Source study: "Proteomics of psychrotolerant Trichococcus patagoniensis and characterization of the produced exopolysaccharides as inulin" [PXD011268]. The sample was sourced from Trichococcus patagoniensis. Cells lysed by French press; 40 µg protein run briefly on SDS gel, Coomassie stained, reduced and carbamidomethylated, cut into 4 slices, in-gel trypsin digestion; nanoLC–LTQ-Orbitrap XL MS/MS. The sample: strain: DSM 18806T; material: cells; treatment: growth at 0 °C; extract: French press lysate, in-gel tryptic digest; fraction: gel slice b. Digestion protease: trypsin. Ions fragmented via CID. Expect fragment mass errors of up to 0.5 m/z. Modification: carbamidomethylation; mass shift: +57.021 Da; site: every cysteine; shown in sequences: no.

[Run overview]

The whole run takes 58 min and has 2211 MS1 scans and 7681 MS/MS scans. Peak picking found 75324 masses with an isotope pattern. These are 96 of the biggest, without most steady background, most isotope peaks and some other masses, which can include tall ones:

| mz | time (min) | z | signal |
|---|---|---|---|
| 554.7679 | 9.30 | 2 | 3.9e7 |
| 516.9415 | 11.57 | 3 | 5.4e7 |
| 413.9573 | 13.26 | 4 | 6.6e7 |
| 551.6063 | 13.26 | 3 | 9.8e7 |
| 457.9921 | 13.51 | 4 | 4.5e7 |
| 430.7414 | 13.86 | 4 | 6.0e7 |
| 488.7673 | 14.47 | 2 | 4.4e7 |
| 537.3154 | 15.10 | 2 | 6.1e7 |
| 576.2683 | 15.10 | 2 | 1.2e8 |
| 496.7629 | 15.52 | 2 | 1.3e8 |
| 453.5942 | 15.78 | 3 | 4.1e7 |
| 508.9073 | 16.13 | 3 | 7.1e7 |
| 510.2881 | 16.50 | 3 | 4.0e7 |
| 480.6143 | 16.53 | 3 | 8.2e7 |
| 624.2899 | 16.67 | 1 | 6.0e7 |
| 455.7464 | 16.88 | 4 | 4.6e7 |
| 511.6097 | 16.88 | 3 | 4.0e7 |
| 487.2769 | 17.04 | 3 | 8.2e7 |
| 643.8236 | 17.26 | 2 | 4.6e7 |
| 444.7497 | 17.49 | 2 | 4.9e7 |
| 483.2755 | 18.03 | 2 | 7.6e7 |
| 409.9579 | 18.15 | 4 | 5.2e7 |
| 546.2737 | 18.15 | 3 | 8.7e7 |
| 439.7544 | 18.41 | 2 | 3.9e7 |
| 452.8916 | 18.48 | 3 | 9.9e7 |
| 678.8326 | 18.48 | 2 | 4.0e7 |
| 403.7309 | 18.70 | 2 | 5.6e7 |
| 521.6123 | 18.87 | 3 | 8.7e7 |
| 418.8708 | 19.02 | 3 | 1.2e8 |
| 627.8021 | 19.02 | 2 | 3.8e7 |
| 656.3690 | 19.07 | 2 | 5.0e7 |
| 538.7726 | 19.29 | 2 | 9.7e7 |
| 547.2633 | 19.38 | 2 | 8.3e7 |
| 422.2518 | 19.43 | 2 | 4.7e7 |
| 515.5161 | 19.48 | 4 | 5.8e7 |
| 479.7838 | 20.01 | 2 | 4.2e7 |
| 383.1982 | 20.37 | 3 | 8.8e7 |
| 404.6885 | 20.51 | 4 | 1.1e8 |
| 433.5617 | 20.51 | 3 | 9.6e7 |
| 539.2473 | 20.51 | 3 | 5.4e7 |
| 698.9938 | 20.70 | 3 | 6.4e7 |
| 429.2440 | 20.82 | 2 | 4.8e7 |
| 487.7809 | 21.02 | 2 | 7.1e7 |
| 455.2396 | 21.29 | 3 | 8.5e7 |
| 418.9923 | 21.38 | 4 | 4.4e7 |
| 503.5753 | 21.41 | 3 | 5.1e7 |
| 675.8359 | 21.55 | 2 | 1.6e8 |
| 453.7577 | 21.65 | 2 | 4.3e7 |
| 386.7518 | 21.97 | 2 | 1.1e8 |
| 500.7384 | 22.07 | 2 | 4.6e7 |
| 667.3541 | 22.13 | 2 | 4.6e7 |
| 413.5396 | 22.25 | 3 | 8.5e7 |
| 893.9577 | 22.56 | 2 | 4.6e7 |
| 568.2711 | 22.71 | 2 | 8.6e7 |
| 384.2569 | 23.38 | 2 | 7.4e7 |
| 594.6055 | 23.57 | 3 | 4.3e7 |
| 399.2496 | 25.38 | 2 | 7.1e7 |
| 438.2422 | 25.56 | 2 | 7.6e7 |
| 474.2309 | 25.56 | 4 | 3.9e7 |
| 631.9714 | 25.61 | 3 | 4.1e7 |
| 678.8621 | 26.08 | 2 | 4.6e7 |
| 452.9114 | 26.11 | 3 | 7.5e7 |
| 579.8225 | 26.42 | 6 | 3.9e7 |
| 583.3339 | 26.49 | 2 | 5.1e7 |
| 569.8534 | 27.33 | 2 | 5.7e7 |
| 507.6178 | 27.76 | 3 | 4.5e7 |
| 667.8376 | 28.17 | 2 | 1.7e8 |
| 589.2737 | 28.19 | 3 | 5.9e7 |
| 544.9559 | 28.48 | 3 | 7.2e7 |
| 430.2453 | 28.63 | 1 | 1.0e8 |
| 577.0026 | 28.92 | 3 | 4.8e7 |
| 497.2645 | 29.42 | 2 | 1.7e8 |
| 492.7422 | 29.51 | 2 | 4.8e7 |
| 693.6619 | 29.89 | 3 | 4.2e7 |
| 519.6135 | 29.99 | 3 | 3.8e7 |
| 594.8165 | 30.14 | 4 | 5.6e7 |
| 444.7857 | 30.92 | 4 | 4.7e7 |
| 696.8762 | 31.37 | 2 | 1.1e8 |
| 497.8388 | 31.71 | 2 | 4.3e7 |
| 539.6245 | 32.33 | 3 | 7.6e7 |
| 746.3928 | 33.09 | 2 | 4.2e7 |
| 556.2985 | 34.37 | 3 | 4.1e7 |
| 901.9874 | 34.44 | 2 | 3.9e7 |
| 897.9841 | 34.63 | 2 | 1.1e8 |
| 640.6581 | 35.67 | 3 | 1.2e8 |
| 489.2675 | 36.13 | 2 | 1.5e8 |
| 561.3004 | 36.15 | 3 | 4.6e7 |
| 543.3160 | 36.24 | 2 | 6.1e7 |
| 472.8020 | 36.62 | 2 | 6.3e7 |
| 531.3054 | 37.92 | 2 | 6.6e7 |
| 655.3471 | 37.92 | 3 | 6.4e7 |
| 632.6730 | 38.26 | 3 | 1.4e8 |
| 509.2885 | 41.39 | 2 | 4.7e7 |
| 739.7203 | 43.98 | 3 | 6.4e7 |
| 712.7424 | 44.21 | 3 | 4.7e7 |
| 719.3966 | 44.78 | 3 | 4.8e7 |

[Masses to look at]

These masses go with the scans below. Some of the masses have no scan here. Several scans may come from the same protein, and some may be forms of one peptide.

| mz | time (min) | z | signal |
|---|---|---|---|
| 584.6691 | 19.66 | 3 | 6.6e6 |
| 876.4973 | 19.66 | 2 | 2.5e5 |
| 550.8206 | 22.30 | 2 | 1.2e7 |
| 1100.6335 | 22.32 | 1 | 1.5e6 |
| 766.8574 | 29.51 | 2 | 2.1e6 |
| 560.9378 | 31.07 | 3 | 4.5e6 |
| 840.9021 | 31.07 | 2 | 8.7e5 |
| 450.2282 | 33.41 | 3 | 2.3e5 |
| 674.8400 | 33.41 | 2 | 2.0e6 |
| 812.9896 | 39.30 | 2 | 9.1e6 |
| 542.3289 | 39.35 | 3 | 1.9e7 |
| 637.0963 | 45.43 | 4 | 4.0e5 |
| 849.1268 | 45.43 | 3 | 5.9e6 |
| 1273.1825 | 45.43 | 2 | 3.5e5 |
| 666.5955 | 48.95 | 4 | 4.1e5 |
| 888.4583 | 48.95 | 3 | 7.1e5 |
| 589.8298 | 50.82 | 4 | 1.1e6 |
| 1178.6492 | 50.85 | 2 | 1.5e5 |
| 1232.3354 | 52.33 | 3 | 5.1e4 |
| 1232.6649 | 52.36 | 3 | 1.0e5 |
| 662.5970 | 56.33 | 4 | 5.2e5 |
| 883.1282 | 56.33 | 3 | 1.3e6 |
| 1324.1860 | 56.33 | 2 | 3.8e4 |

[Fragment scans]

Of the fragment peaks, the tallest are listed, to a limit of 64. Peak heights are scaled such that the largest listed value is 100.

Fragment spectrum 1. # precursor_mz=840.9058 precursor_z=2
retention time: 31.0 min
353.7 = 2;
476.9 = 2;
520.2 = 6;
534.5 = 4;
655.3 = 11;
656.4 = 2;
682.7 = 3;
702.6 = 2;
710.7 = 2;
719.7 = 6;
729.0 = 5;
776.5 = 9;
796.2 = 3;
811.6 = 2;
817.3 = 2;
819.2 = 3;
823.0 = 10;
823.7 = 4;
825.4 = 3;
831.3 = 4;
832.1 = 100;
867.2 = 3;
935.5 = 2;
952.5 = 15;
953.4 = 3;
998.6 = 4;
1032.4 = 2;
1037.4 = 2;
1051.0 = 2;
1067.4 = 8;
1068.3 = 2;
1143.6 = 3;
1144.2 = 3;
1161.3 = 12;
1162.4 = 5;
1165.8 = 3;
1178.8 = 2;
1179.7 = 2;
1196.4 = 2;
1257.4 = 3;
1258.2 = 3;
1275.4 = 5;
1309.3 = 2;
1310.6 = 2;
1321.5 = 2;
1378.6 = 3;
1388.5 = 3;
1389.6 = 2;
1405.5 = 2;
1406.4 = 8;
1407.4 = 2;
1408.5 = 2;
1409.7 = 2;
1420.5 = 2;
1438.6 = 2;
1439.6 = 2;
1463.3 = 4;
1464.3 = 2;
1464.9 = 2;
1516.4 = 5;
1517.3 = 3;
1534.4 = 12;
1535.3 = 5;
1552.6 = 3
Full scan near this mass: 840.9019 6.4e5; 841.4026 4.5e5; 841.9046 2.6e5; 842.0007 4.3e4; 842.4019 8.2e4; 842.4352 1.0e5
ID: EIELEDRFENMGAK (99%)
Interpreted peaks: {"520.2": "y5", "655.3": "y11^2", "719.7": "y12^2", "729.0": "b6", "776.5": "y13^2", "796.2": "y7", "832.1": "prec-18^2", "867.2": "b7-18", "952.5": "y8", "953.4": "y8 M+1", "1032.4": "b8", "1067.4": "y9", "1068.3": "y9 M+1", "1144.2": "b9-17", "1161.3": "b9", "1162.4": "b9 M+1", "1196.4": "y10", "1257.4": "b10-18", "1275.4": "b10", "1388.5": "b11-18", "1389.6": "b11-18 M+1", "1406.4": "b11", "1407.4": "b11 M+1", "1463.3": "b12", "1464.3": "b12 M+1", "1516.4": "b13-18", "1534.4": "b13", "1535.3": "b13 M+1"}

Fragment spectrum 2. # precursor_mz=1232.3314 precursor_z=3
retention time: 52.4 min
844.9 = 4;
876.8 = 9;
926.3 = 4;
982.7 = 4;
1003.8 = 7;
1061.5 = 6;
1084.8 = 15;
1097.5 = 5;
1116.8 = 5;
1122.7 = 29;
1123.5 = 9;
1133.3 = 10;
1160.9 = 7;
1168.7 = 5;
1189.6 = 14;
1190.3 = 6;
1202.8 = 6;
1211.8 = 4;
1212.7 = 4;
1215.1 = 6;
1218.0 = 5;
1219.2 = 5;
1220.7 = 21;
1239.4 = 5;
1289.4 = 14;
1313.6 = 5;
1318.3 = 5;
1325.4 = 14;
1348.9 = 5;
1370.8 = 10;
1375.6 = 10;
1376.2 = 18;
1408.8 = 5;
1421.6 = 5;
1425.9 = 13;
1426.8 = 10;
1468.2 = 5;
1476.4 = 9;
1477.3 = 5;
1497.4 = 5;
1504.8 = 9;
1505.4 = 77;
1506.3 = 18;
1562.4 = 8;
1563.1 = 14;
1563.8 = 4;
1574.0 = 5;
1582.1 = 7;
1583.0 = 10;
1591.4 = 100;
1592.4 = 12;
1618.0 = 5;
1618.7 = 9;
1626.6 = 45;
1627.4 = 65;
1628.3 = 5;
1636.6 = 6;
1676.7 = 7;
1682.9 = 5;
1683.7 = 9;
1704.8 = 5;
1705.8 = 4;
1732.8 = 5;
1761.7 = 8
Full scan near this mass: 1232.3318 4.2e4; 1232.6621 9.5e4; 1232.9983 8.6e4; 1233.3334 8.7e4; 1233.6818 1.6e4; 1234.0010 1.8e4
ID: TNDIAGDGTTTATVLTQAIVREGLKNVTAGANPVGIR (99%)
Interpreted peaks: {"876.8": "y17^2", "926.3": "y18^2", "982.7": "y19^2", "1084.8": "y33^3 or b33^3", "1122.7": "y34^3", "1168.7": "y12", "1189.6": "y23^2", "1289.4": "y25^2", "1370.8": "b27^2", "1375.6": "y27^2", "1425.9": "y28^2", "1476.4": "y29^2 or b30-18^2", "1504.8": "y30^2 or a16", "1562.4": "y31^2", "1591.4": "y32^2", "1626.6": "y33^2 or b33^2", "1682.9": "y34^2"}

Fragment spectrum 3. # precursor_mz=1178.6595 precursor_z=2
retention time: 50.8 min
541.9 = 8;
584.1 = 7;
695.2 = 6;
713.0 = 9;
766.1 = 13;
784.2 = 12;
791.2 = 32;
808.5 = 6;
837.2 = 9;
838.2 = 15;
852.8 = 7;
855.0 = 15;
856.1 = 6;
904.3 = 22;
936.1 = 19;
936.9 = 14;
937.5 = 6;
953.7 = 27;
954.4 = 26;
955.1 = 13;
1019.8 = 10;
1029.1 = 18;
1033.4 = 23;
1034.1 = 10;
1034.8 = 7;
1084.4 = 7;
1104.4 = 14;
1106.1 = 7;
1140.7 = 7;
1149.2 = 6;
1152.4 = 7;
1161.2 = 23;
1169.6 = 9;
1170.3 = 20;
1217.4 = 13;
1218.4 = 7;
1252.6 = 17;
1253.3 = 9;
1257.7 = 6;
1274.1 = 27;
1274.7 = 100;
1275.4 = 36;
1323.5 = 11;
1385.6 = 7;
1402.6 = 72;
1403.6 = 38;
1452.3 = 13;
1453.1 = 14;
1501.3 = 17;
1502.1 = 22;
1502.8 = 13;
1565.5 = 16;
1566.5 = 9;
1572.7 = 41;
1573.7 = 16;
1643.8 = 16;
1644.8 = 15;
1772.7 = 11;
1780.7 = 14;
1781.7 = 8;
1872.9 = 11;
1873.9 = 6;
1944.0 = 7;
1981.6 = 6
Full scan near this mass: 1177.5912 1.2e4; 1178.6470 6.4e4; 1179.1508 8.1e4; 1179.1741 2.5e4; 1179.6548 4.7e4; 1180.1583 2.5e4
ID: GIELATQAAVKGLAEISQTVNSR (99%)
Interpreted peaks: {"541.9": "b11^2", "695.2": "b7-18", "713.0": "b7", "766.1": "b8-18", "784.2": "b8", "791.2": "y7", "837.2": "b9-18", "838.2": "b9-17", "904.3": "y8", "937.5": "b10-17", "954.4": "b10", "1029.1": "y20^2", "1033.4": "y9", "1084.4": "y21-18^2", "1104.4": "y10", "1169.6": "prec-18^2", "1217.4": "y11", "1218.4": "y11 M+1", "1252.6": "b13", "1274.7": "y12", "1323.5": "b14", "1385.6": "y13-17", "1402.6": "y13", "1403.6": "y13 M+1", "1565.5": "b16", "1566.5": "b16 M+1", "1572.7": "y15", "1573.7": "y15 M+1", "1643.8": "y16", "1644.8": "y16 M+1", "1780.7": "b18", "1781.7": "b18 M+1", "1872.9": "y18", "1873.9": "y18 M+1", "1944.0": "y19"}

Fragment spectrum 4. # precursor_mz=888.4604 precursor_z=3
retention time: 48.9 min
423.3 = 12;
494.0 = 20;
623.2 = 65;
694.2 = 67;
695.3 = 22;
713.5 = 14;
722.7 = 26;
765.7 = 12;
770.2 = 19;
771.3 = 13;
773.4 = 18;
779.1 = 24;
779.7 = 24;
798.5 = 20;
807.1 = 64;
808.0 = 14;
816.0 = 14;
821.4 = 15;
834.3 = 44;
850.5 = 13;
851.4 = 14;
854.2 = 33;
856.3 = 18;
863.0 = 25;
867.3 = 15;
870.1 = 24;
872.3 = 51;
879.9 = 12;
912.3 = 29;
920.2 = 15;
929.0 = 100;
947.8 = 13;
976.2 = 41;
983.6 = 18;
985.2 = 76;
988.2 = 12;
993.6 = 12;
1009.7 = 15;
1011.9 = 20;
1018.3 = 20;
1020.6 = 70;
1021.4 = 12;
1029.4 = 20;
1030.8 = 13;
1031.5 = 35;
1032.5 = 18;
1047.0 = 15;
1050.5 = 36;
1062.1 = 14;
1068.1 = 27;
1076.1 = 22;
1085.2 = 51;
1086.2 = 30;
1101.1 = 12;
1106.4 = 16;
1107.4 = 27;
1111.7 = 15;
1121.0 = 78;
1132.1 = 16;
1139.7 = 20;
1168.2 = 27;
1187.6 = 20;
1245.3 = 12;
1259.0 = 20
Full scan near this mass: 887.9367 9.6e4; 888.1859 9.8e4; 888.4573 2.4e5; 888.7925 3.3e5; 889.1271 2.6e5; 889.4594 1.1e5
ID: ESIAQVAAVSSGSKEIGELIAEAM[Oxidation]EK (99%)
Interpreted peaks: {"423.3": "y3", "494.0": "y4", "623.2": "y5", "694.2": "y6", "695.3": "y6 M+1", "722.7": "b15^2", "779.7": "b16^2", "807.1": "y7", "851.4": "b9-18", "854.2": "y16^2", "872.3": "b18^2", "920.2": "y8 or b19-18^2", "929.0": "b19^2", "947.8": "y18^2", "985.2": "b20^2", "1068.1": "y21^2", "1085.2": "b22^2", "1106.4": "y10", "1121.0": "b23^2", "1132.1": "y22^2", "1187.6": "b13"}

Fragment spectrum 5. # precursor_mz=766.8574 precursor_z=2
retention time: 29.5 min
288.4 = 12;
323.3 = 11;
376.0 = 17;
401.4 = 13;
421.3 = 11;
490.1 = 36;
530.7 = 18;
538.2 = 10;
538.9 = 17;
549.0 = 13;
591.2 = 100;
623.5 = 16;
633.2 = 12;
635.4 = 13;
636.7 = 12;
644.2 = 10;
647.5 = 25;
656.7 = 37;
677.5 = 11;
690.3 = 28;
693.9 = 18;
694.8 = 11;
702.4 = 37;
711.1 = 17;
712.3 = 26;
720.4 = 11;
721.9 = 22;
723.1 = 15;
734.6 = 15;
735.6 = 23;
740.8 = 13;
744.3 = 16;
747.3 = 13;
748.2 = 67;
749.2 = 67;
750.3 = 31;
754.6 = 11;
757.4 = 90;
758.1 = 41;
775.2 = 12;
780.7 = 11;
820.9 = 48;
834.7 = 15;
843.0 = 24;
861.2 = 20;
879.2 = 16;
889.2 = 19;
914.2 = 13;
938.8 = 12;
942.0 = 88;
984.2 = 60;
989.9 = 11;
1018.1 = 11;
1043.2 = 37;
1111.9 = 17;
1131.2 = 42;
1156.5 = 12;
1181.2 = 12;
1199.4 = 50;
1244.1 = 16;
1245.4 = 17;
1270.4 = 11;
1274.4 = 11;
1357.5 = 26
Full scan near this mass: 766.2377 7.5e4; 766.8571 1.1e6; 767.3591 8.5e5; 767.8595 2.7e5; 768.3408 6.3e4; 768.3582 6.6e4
ID: GYLSQYMVTNNDK (99%)
Interpreted peaks: {"376.0": "y3", "421.3": "b4", "490.1": "y4", "549.0": "b5", "591.2": "y5", "656.7": "y11^2", "690.3": "y6", "712.3": "b6", "757.4": "prec-18^2", "820.9": "y7", "843.0": "b7", "942.0": "b8", "984.2": "y8", "1043.2": "b9", "1199.4": "y10"}

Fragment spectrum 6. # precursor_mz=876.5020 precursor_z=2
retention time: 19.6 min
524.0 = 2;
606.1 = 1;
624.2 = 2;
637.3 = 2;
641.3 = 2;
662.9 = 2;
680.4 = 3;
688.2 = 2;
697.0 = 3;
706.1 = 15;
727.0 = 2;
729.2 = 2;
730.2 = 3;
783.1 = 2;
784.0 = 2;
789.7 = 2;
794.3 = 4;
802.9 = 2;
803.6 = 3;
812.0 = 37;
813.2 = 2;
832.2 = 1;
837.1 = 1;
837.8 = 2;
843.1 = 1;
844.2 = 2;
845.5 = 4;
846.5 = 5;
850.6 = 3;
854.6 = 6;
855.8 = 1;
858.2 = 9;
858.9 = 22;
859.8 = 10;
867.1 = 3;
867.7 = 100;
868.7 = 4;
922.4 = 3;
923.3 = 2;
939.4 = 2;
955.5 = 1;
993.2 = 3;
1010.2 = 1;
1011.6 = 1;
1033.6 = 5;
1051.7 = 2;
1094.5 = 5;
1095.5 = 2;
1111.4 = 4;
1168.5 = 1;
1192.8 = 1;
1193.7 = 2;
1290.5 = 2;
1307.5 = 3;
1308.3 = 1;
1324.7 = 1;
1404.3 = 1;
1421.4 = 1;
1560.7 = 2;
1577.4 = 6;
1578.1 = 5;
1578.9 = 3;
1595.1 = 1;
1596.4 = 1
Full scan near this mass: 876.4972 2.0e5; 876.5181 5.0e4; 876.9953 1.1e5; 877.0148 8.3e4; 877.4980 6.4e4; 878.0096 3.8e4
ID: EGLKNVTAGANPVGIRR (99%)
Interpreted peaks: {"524.0": "b5-18", "697.0": "y6", "727.0": "y14^2", "794.3": "y7-17", "812.0": "y16^2", "867.7": "prec-18^2", "993.2": "y10-17", "1111.4": "y11", "1290.5": "b14-18", "1307.5": "y13-17", "1560.7": "b16-17"}

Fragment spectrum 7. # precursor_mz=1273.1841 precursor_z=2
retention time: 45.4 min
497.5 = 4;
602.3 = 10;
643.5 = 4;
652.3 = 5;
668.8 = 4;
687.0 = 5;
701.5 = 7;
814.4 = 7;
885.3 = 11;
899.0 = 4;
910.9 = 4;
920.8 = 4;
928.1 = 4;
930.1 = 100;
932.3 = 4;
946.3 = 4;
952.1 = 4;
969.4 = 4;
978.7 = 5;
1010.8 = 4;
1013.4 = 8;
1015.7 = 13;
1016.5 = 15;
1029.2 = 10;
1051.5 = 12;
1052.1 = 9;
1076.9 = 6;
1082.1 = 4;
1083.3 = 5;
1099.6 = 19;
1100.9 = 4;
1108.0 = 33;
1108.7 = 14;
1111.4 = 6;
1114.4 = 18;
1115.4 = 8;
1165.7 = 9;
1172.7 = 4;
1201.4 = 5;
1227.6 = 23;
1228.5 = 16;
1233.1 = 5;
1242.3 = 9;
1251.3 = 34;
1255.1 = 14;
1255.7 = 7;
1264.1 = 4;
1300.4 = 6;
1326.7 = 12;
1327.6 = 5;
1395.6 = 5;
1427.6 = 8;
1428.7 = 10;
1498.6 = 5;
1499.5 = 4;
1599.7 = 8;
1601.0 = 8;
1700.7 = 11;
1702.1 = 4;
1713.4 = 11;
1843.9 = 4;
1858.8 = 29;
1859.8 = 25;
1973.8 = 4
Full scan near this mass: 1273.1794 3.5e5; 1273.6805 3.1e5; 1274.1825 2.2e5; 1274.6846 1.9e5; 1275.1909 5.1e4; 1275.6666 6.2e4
ID: TNDIAGDGTTTATVLTQAIVREGLK (99%)
Interpreted peaks: {"602.3": "y5", "687.0": "b7", "814.4": "y7", "885.3": "y8", "928.1": "b10-18", "930.1": "y18^2", "946.3": "b10", "1013.4": "y9", "1016.5": "y20^2", "1029.2": "b11-18", "1051.5": "y21^2", "1108.0": "y22^2", "1114.4": "y10", "1115.4": "y10 M+1", "1165.7": "y23^2", "1201.4": "b13-18", "1227.6": "y11", "1228.5": "y11 M+1", "1264.1": "prec-18^2", "1300.4": "b14-18", "1326.7": "y12", "1327.6": "y12 M+1", "1427.6": "y13", "1498.6": "y14", "1499.5": "y14 M+1", "1599.7": "y15", "1700.7": "y16", "1858.8": "y18", "1859.8": "y18 M+1", "1973.8": "y19"}

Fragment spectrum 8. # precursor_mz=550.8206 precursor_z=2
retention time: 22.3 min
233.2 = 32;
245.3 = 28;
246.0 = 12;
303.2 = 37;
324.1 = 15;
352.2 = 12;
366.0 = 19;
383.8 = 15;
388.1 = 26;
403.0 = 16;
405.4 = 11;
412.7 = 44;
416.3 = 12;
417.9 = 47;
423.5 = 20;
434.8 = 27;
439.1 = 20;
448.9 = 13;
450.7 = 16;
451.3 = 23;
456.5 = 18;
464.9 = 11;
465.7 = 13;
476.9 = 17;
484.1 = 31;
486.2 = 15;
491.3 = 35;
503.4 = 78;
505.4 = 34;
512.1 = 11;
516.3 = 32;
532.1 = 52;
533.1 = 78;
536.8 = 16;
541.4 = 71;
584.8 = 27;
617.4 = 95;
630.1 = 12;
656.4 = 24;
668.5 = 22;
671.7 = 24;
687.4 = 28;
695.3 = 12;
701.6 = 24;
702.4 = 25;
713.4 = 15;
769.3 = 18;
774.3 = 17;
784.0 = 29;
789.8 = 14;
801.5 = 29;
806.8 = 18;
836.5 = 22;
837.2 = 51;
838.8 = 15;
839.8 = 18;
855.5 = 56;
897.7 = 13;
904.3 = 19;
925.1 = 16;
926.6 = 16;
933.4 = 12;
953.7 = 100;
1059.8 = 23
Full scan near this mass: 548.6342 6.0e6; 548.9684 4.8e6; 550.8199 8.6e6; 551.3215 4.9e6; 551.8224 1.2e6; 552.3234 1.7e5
Relative to scan 3, the neutral mass is about 1255.68 Da lighter. Recurring here: that scan's b7. Moved by the same mass: scan 3's y16 to 388.1 (y4 here), y18 to 617.4 (y6 here).
ID: GIELATQAAVK (99%)
Interpreted peaks: {"388.1": "y4", "465.7": "y9^2", "484.1": "b5", "516.3": "y5", "541.4": "prec-18^2", "617.4": "y6", "695.3": "b7-18", "713.4": "b7", "801.5": "y8", "855.5": "b9"}

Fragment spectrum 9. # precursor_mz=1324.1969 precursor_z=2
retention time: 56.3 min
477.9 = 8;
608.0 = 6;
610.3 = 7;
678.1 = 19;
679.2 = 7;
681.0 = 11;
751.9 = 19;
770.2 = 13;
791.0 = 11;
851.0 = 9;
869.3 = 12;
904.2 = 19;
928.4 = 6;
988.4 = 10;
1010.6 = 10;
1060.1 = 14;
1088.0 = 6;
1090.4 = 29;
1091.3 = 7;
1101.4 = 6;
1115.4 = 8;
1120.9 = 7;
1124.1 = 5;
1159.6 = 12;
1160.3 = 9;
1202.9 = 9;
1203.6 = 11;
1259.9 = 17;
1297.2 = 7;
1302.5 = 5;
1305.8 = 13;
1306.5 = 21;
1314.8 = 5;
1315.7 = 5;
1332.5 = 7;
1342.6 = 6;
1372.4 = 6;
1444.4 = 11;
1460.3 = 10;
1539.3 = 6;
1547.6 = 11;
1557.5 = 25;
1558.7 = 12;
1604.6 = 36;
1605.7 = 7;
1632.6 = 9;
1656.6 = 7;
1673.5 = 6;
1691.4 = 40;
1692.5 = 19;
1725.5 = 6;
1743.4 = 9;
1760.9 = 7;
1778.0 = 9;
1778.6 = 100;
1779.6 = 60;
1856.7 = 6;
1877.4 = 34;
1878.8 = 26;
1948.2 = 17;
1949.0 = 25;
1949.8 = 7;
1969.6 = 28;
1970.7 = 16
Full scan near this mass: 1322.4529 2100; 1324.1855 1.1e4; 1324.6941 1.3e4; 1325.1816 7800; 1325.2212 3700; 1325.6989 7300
Against scan 4, this peptide measures about 15.98 Da lighter. Shared peaks include scan 4's b23^2. Shifted by that mass, divided by the ion's charge: that scan's y4 to 477.9, y6 to 678.1, y7 to 791.0, y10 to 1090.4, y21^2 to 1060.1.
ID: ESIAQVAAVSSGSKEIGELIAEAMEK (99%)
Interpreted peaks: {"477.9": "y4", "610.3": "b6-18", "678.1": "y6", "679.2": "y6 M+1", "681.0": "b7-18", "770.2": "b8", "791.0": "y7", "869.3": "b9", "904.2": "y8", "928.4": "a10", "1010.6": "y20^2", "1060.1": "y21^2", "1090.4": "y10", "1091.3": "y10 M+1", "1120.9": "b23^2", "1124.1": "y22^2", "1159.6": "y23^2", "1203.6": "y11", "1259.9": "y25^2", "1332.5": "y12", "1444.4": "b15", "1460.3": "y13", "1547.6": "y14", "1557.5": "b16", "1558.7": "b16 M+1", "1604.6": "y15", "1605.7": "y15 M+1", "1673.5": "y16-18", "1691.4": "y16", "1692.5": "y16 M+1", "1725.5": "b18-18", "1778.6": "y17", "1779.6": "y17 M+1", "1856.7": "b19", "1949.0": "y19", "1949.8": "y19 M+1"}

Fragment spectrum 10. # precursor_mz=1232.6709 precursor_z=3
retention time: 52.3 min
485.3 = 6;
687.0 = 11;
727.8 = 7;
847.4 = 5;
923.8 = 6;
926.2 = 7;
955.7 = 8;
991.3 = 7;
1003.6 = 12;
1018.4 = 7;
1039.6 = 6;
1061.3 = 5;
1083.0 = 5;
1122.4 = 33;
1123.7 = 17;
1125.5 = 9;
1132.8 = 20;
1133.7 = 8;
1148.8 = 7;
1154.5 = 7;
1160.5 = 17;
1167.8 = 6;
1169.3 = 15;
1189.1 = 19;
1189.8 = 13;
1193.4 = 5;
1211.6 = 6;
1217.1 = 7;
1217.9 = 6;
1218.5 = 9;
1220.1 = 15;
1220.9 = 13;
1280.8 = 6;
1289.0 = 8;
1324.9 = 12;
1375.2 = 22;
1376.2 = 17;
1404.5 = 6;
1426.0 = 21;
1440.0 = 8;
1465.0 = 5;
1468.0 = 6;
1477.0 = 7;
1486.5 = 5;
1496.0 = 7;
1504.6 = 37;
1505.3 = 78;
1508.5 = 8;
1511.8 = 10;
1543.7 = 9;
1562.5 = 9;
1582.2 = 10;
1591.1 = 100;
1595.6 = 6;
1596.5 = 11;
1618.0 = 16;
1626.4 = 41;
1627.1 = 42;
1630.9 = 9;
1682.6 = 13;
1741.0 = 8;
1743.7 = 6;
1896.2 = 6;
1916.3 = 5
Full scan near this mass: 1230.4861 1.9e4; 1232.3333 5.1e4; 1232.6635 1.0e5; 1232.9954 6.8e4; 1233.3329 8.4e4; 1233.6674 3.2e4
ID: TNDIAGDGTTTATVLTQAIVREGLKNVTAGANPVGIR as its M+1 isotope (55%) or TNDIAGDGTTTATVLTQAIVREGLKN[Deamidated]VTAGANPVGIR (10%) or TN[Deamidated]DIAGDGTTTATVLTQAIVREGLKNVTAGANPVGIR (10%) or anything else (25%)
Interpreted peaks for the first candidate: {"926.2": "y18^2", "955.7": "y10", "1003.6": "y30^3", "1018.4": "y20^2", "1122.4": "y34^3", "1123.7": "y22-18^2", "1132.8": "y22^2", "1189.1": "y23^2", "1324.9": "y26^2", "1375.2": "y27^2", "1426.0": "y28^2", "1496.0": "y30-18^2", "1505.3": "y30^2", "1511.8": "b31-18^2", "1562.5": "y31^2", "1582.2": "y32-18^2 or y32-17^2", "1591.1": "y32^2", "1626.4": "y33^2 or b33^2"}

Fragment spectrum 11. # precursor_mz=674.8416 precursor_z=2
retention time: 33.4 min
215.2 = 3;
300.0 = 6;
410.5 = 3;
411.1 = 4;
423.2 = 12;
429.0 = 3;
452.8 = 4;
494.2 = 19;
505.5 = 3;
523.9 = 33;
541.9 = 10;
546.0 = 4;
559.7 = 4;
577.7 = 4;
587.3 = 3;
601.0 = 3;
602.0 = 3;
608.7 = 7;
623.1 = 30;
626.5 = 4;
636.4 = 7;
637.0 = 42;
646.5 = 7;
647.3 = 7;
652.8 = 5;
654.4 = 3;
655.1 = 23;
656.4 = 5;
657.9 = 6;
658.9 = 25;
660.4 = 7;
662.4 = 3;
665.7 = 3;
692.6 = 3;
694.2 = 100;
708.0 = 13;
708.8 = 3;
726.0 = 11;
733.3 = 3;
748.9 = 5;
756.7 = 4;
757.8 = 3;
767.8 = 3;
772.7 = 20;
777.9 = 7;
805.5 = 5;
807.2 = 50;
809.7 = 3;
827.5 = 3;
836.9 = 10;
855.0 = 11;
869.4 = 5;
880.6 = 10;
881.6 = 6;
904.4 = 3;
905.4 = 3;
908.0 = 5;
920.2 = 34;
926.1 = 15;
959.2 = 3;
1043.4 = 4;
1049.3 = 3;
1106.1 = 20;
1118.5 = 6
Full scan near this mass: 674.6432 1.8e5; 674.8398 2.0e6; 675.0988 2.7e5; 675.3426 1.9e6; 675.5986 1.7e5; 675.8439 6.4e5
Compared with scan 4, the neutral mass is about 1314.69 Da lighter. Shared peaks include scan 4's y3, y4, y5, y6, y7 and y10.
ID: EIGELIAEAM[Oxidation]EK (99%)
Interpreted peaks: {"300.0": "b3", "423.2": "y3", "429.0": "b4", "494.2": "y4", "523.9": "b5-18", "541.9": "b5", "623.1": "y5", "637.0": "b6-18", "655.1": "b6", "694.2": "y6", "708.0": "b7-18", "708.8": "b7-18 M+1", "726.0": "b7", "807.2": "y7", "855.0": "b8", "920.2": "y8", "926.1": "b9", "1049.3": "y9", "1106.1": "y10"}

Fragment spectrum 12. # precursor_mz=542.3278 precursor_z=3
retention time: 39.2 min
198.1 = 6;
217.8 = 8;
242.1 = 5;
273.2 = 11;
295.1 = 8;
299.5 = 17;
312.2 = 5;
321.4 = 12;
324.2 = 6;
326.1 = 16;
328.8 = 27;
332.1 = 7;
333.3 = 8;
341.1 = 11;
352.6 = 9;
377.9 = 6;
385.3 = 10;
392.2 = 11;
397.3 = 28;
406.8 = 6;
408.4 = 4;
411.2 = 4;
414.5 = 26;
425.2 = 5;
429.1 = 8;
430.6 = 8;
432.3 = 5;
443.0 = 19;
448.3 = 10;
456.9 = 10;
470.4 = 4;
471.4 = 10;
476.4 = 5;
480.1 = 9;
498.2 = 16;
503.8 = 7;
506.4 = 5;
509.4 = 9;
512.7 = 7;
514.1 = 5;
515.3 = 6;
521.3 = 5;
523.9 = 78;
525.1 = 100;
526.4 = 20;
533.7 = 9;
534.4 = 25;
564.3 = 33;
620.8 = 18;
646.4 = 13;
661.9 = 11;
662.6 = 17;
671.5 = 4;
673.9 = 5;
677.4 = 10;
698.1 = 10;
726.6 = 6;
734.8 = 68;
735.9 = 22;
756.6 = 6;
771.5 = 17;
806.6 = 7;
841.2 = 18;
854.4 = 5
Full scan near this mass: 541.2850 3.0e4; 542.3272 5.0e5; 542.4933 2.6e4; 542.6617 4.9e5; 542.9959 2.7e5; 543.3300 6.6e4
ID: GVDILANTVKVTLGPK (99%)
Interpreted peaks: {"385.3": "b4", "414.5": "y12^3 or y4", "498.2": "b5", "506.4": "b10^2", "515.3": "y5", "564.3": "y11^2", "620.8": "y12^2", "677.4": "y13^2", "734.8": "y14^2"}

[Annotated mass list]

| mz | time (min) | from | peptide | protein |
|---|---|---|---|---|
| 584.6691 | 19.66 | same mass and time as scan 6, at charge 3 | EGLKNVTAGANPVGIRR | groEL |
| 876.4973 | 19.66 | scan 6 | EGLKNVTAGANPVGIRR | groEL |
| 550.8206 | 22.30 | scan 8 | GIELATQAAVK | groEL |
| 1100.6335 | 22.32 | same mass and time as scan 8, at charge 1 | GIELATQAAVK | groEL |
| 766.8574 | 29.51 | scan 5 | GYLSQYMVTNNDK | groEL |
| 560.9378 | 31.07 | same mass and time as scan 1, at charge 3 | EIELEDRFENMGAK | groEL |
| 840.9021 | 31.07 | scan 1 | EIELEDRFENMGAK | groEL |
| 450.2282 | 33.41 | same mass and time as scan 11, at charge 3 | EIGELIAEAM[Oxidation]EK | groEL |
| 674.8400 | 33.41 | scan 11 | EIGELIAEAM[Oxidation]EK | groEL |
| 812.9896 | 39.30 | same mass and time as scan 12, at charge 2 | GVDILANTVKVTLGPK | groEL |
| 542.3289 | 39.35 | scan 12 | GVDILANTVKVTLGPK | groEL |
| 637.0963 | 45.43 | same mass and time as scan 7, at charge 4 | TNDIAGDGTTTATVLTQAIVREGLK | groEL |
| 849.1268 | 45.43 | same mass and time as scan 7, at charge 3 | TNDIAGDGTTTATVLTQAIVREGLK | groEL |
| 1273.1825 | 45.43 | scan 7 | TNDIAGDGTTTATVLTQAIVREGLK | groEL |
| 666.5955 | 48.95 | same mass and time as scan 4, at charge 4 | ESIAQVAAVSSGSKEIGELIAEAM[Oxidation]EK | groEL |
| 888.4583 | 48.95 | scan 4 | ESIAQVAAVSSGSKEIGELIAEAM[Oxidation]EK | groEL |
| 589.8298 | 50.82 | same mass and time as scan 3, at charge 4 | GIELATQAAVKGLAEISQTVNSR | groEL |
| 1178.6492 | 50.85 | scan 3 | GIELATQAAVKGLAEISQTVNSR | groEL |
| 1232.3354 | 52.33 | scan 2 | TNDIAGDGTTTATVLTQAIVREGLKNVTAGANPVGIR | groEL |
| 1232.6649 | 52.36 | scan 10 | TNDIAGDGTTTATVLTQAIVREGLKNVTAGANPVGIR as its M+1 isotope (uncertain) | groEL, if the peptide is right |
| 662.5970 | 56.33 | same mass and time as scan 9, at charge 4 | ESIAQVAAVSSGSKEIGELIAEAMEK | groEL |
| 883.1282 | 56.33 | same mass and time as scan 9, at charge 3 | ESIAQVAAVSSGSKEIGELIAEAMEK | groEL |
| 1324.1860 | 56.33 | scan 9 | ESIAQVAAVSSGSKEIGELIAEAMEK | groEL |

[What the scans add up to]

- Scans 1, 2, 3, 4, 5, 6, 7, 8, 9, 11 and 12: 10 peptides of Chaperonin GroEL (groEL, A0A2T5I8C0). These scans cover residues 18-33, 58-71, 80-166 and 196-208 of its 537 residues. Scan 10 may belong here too.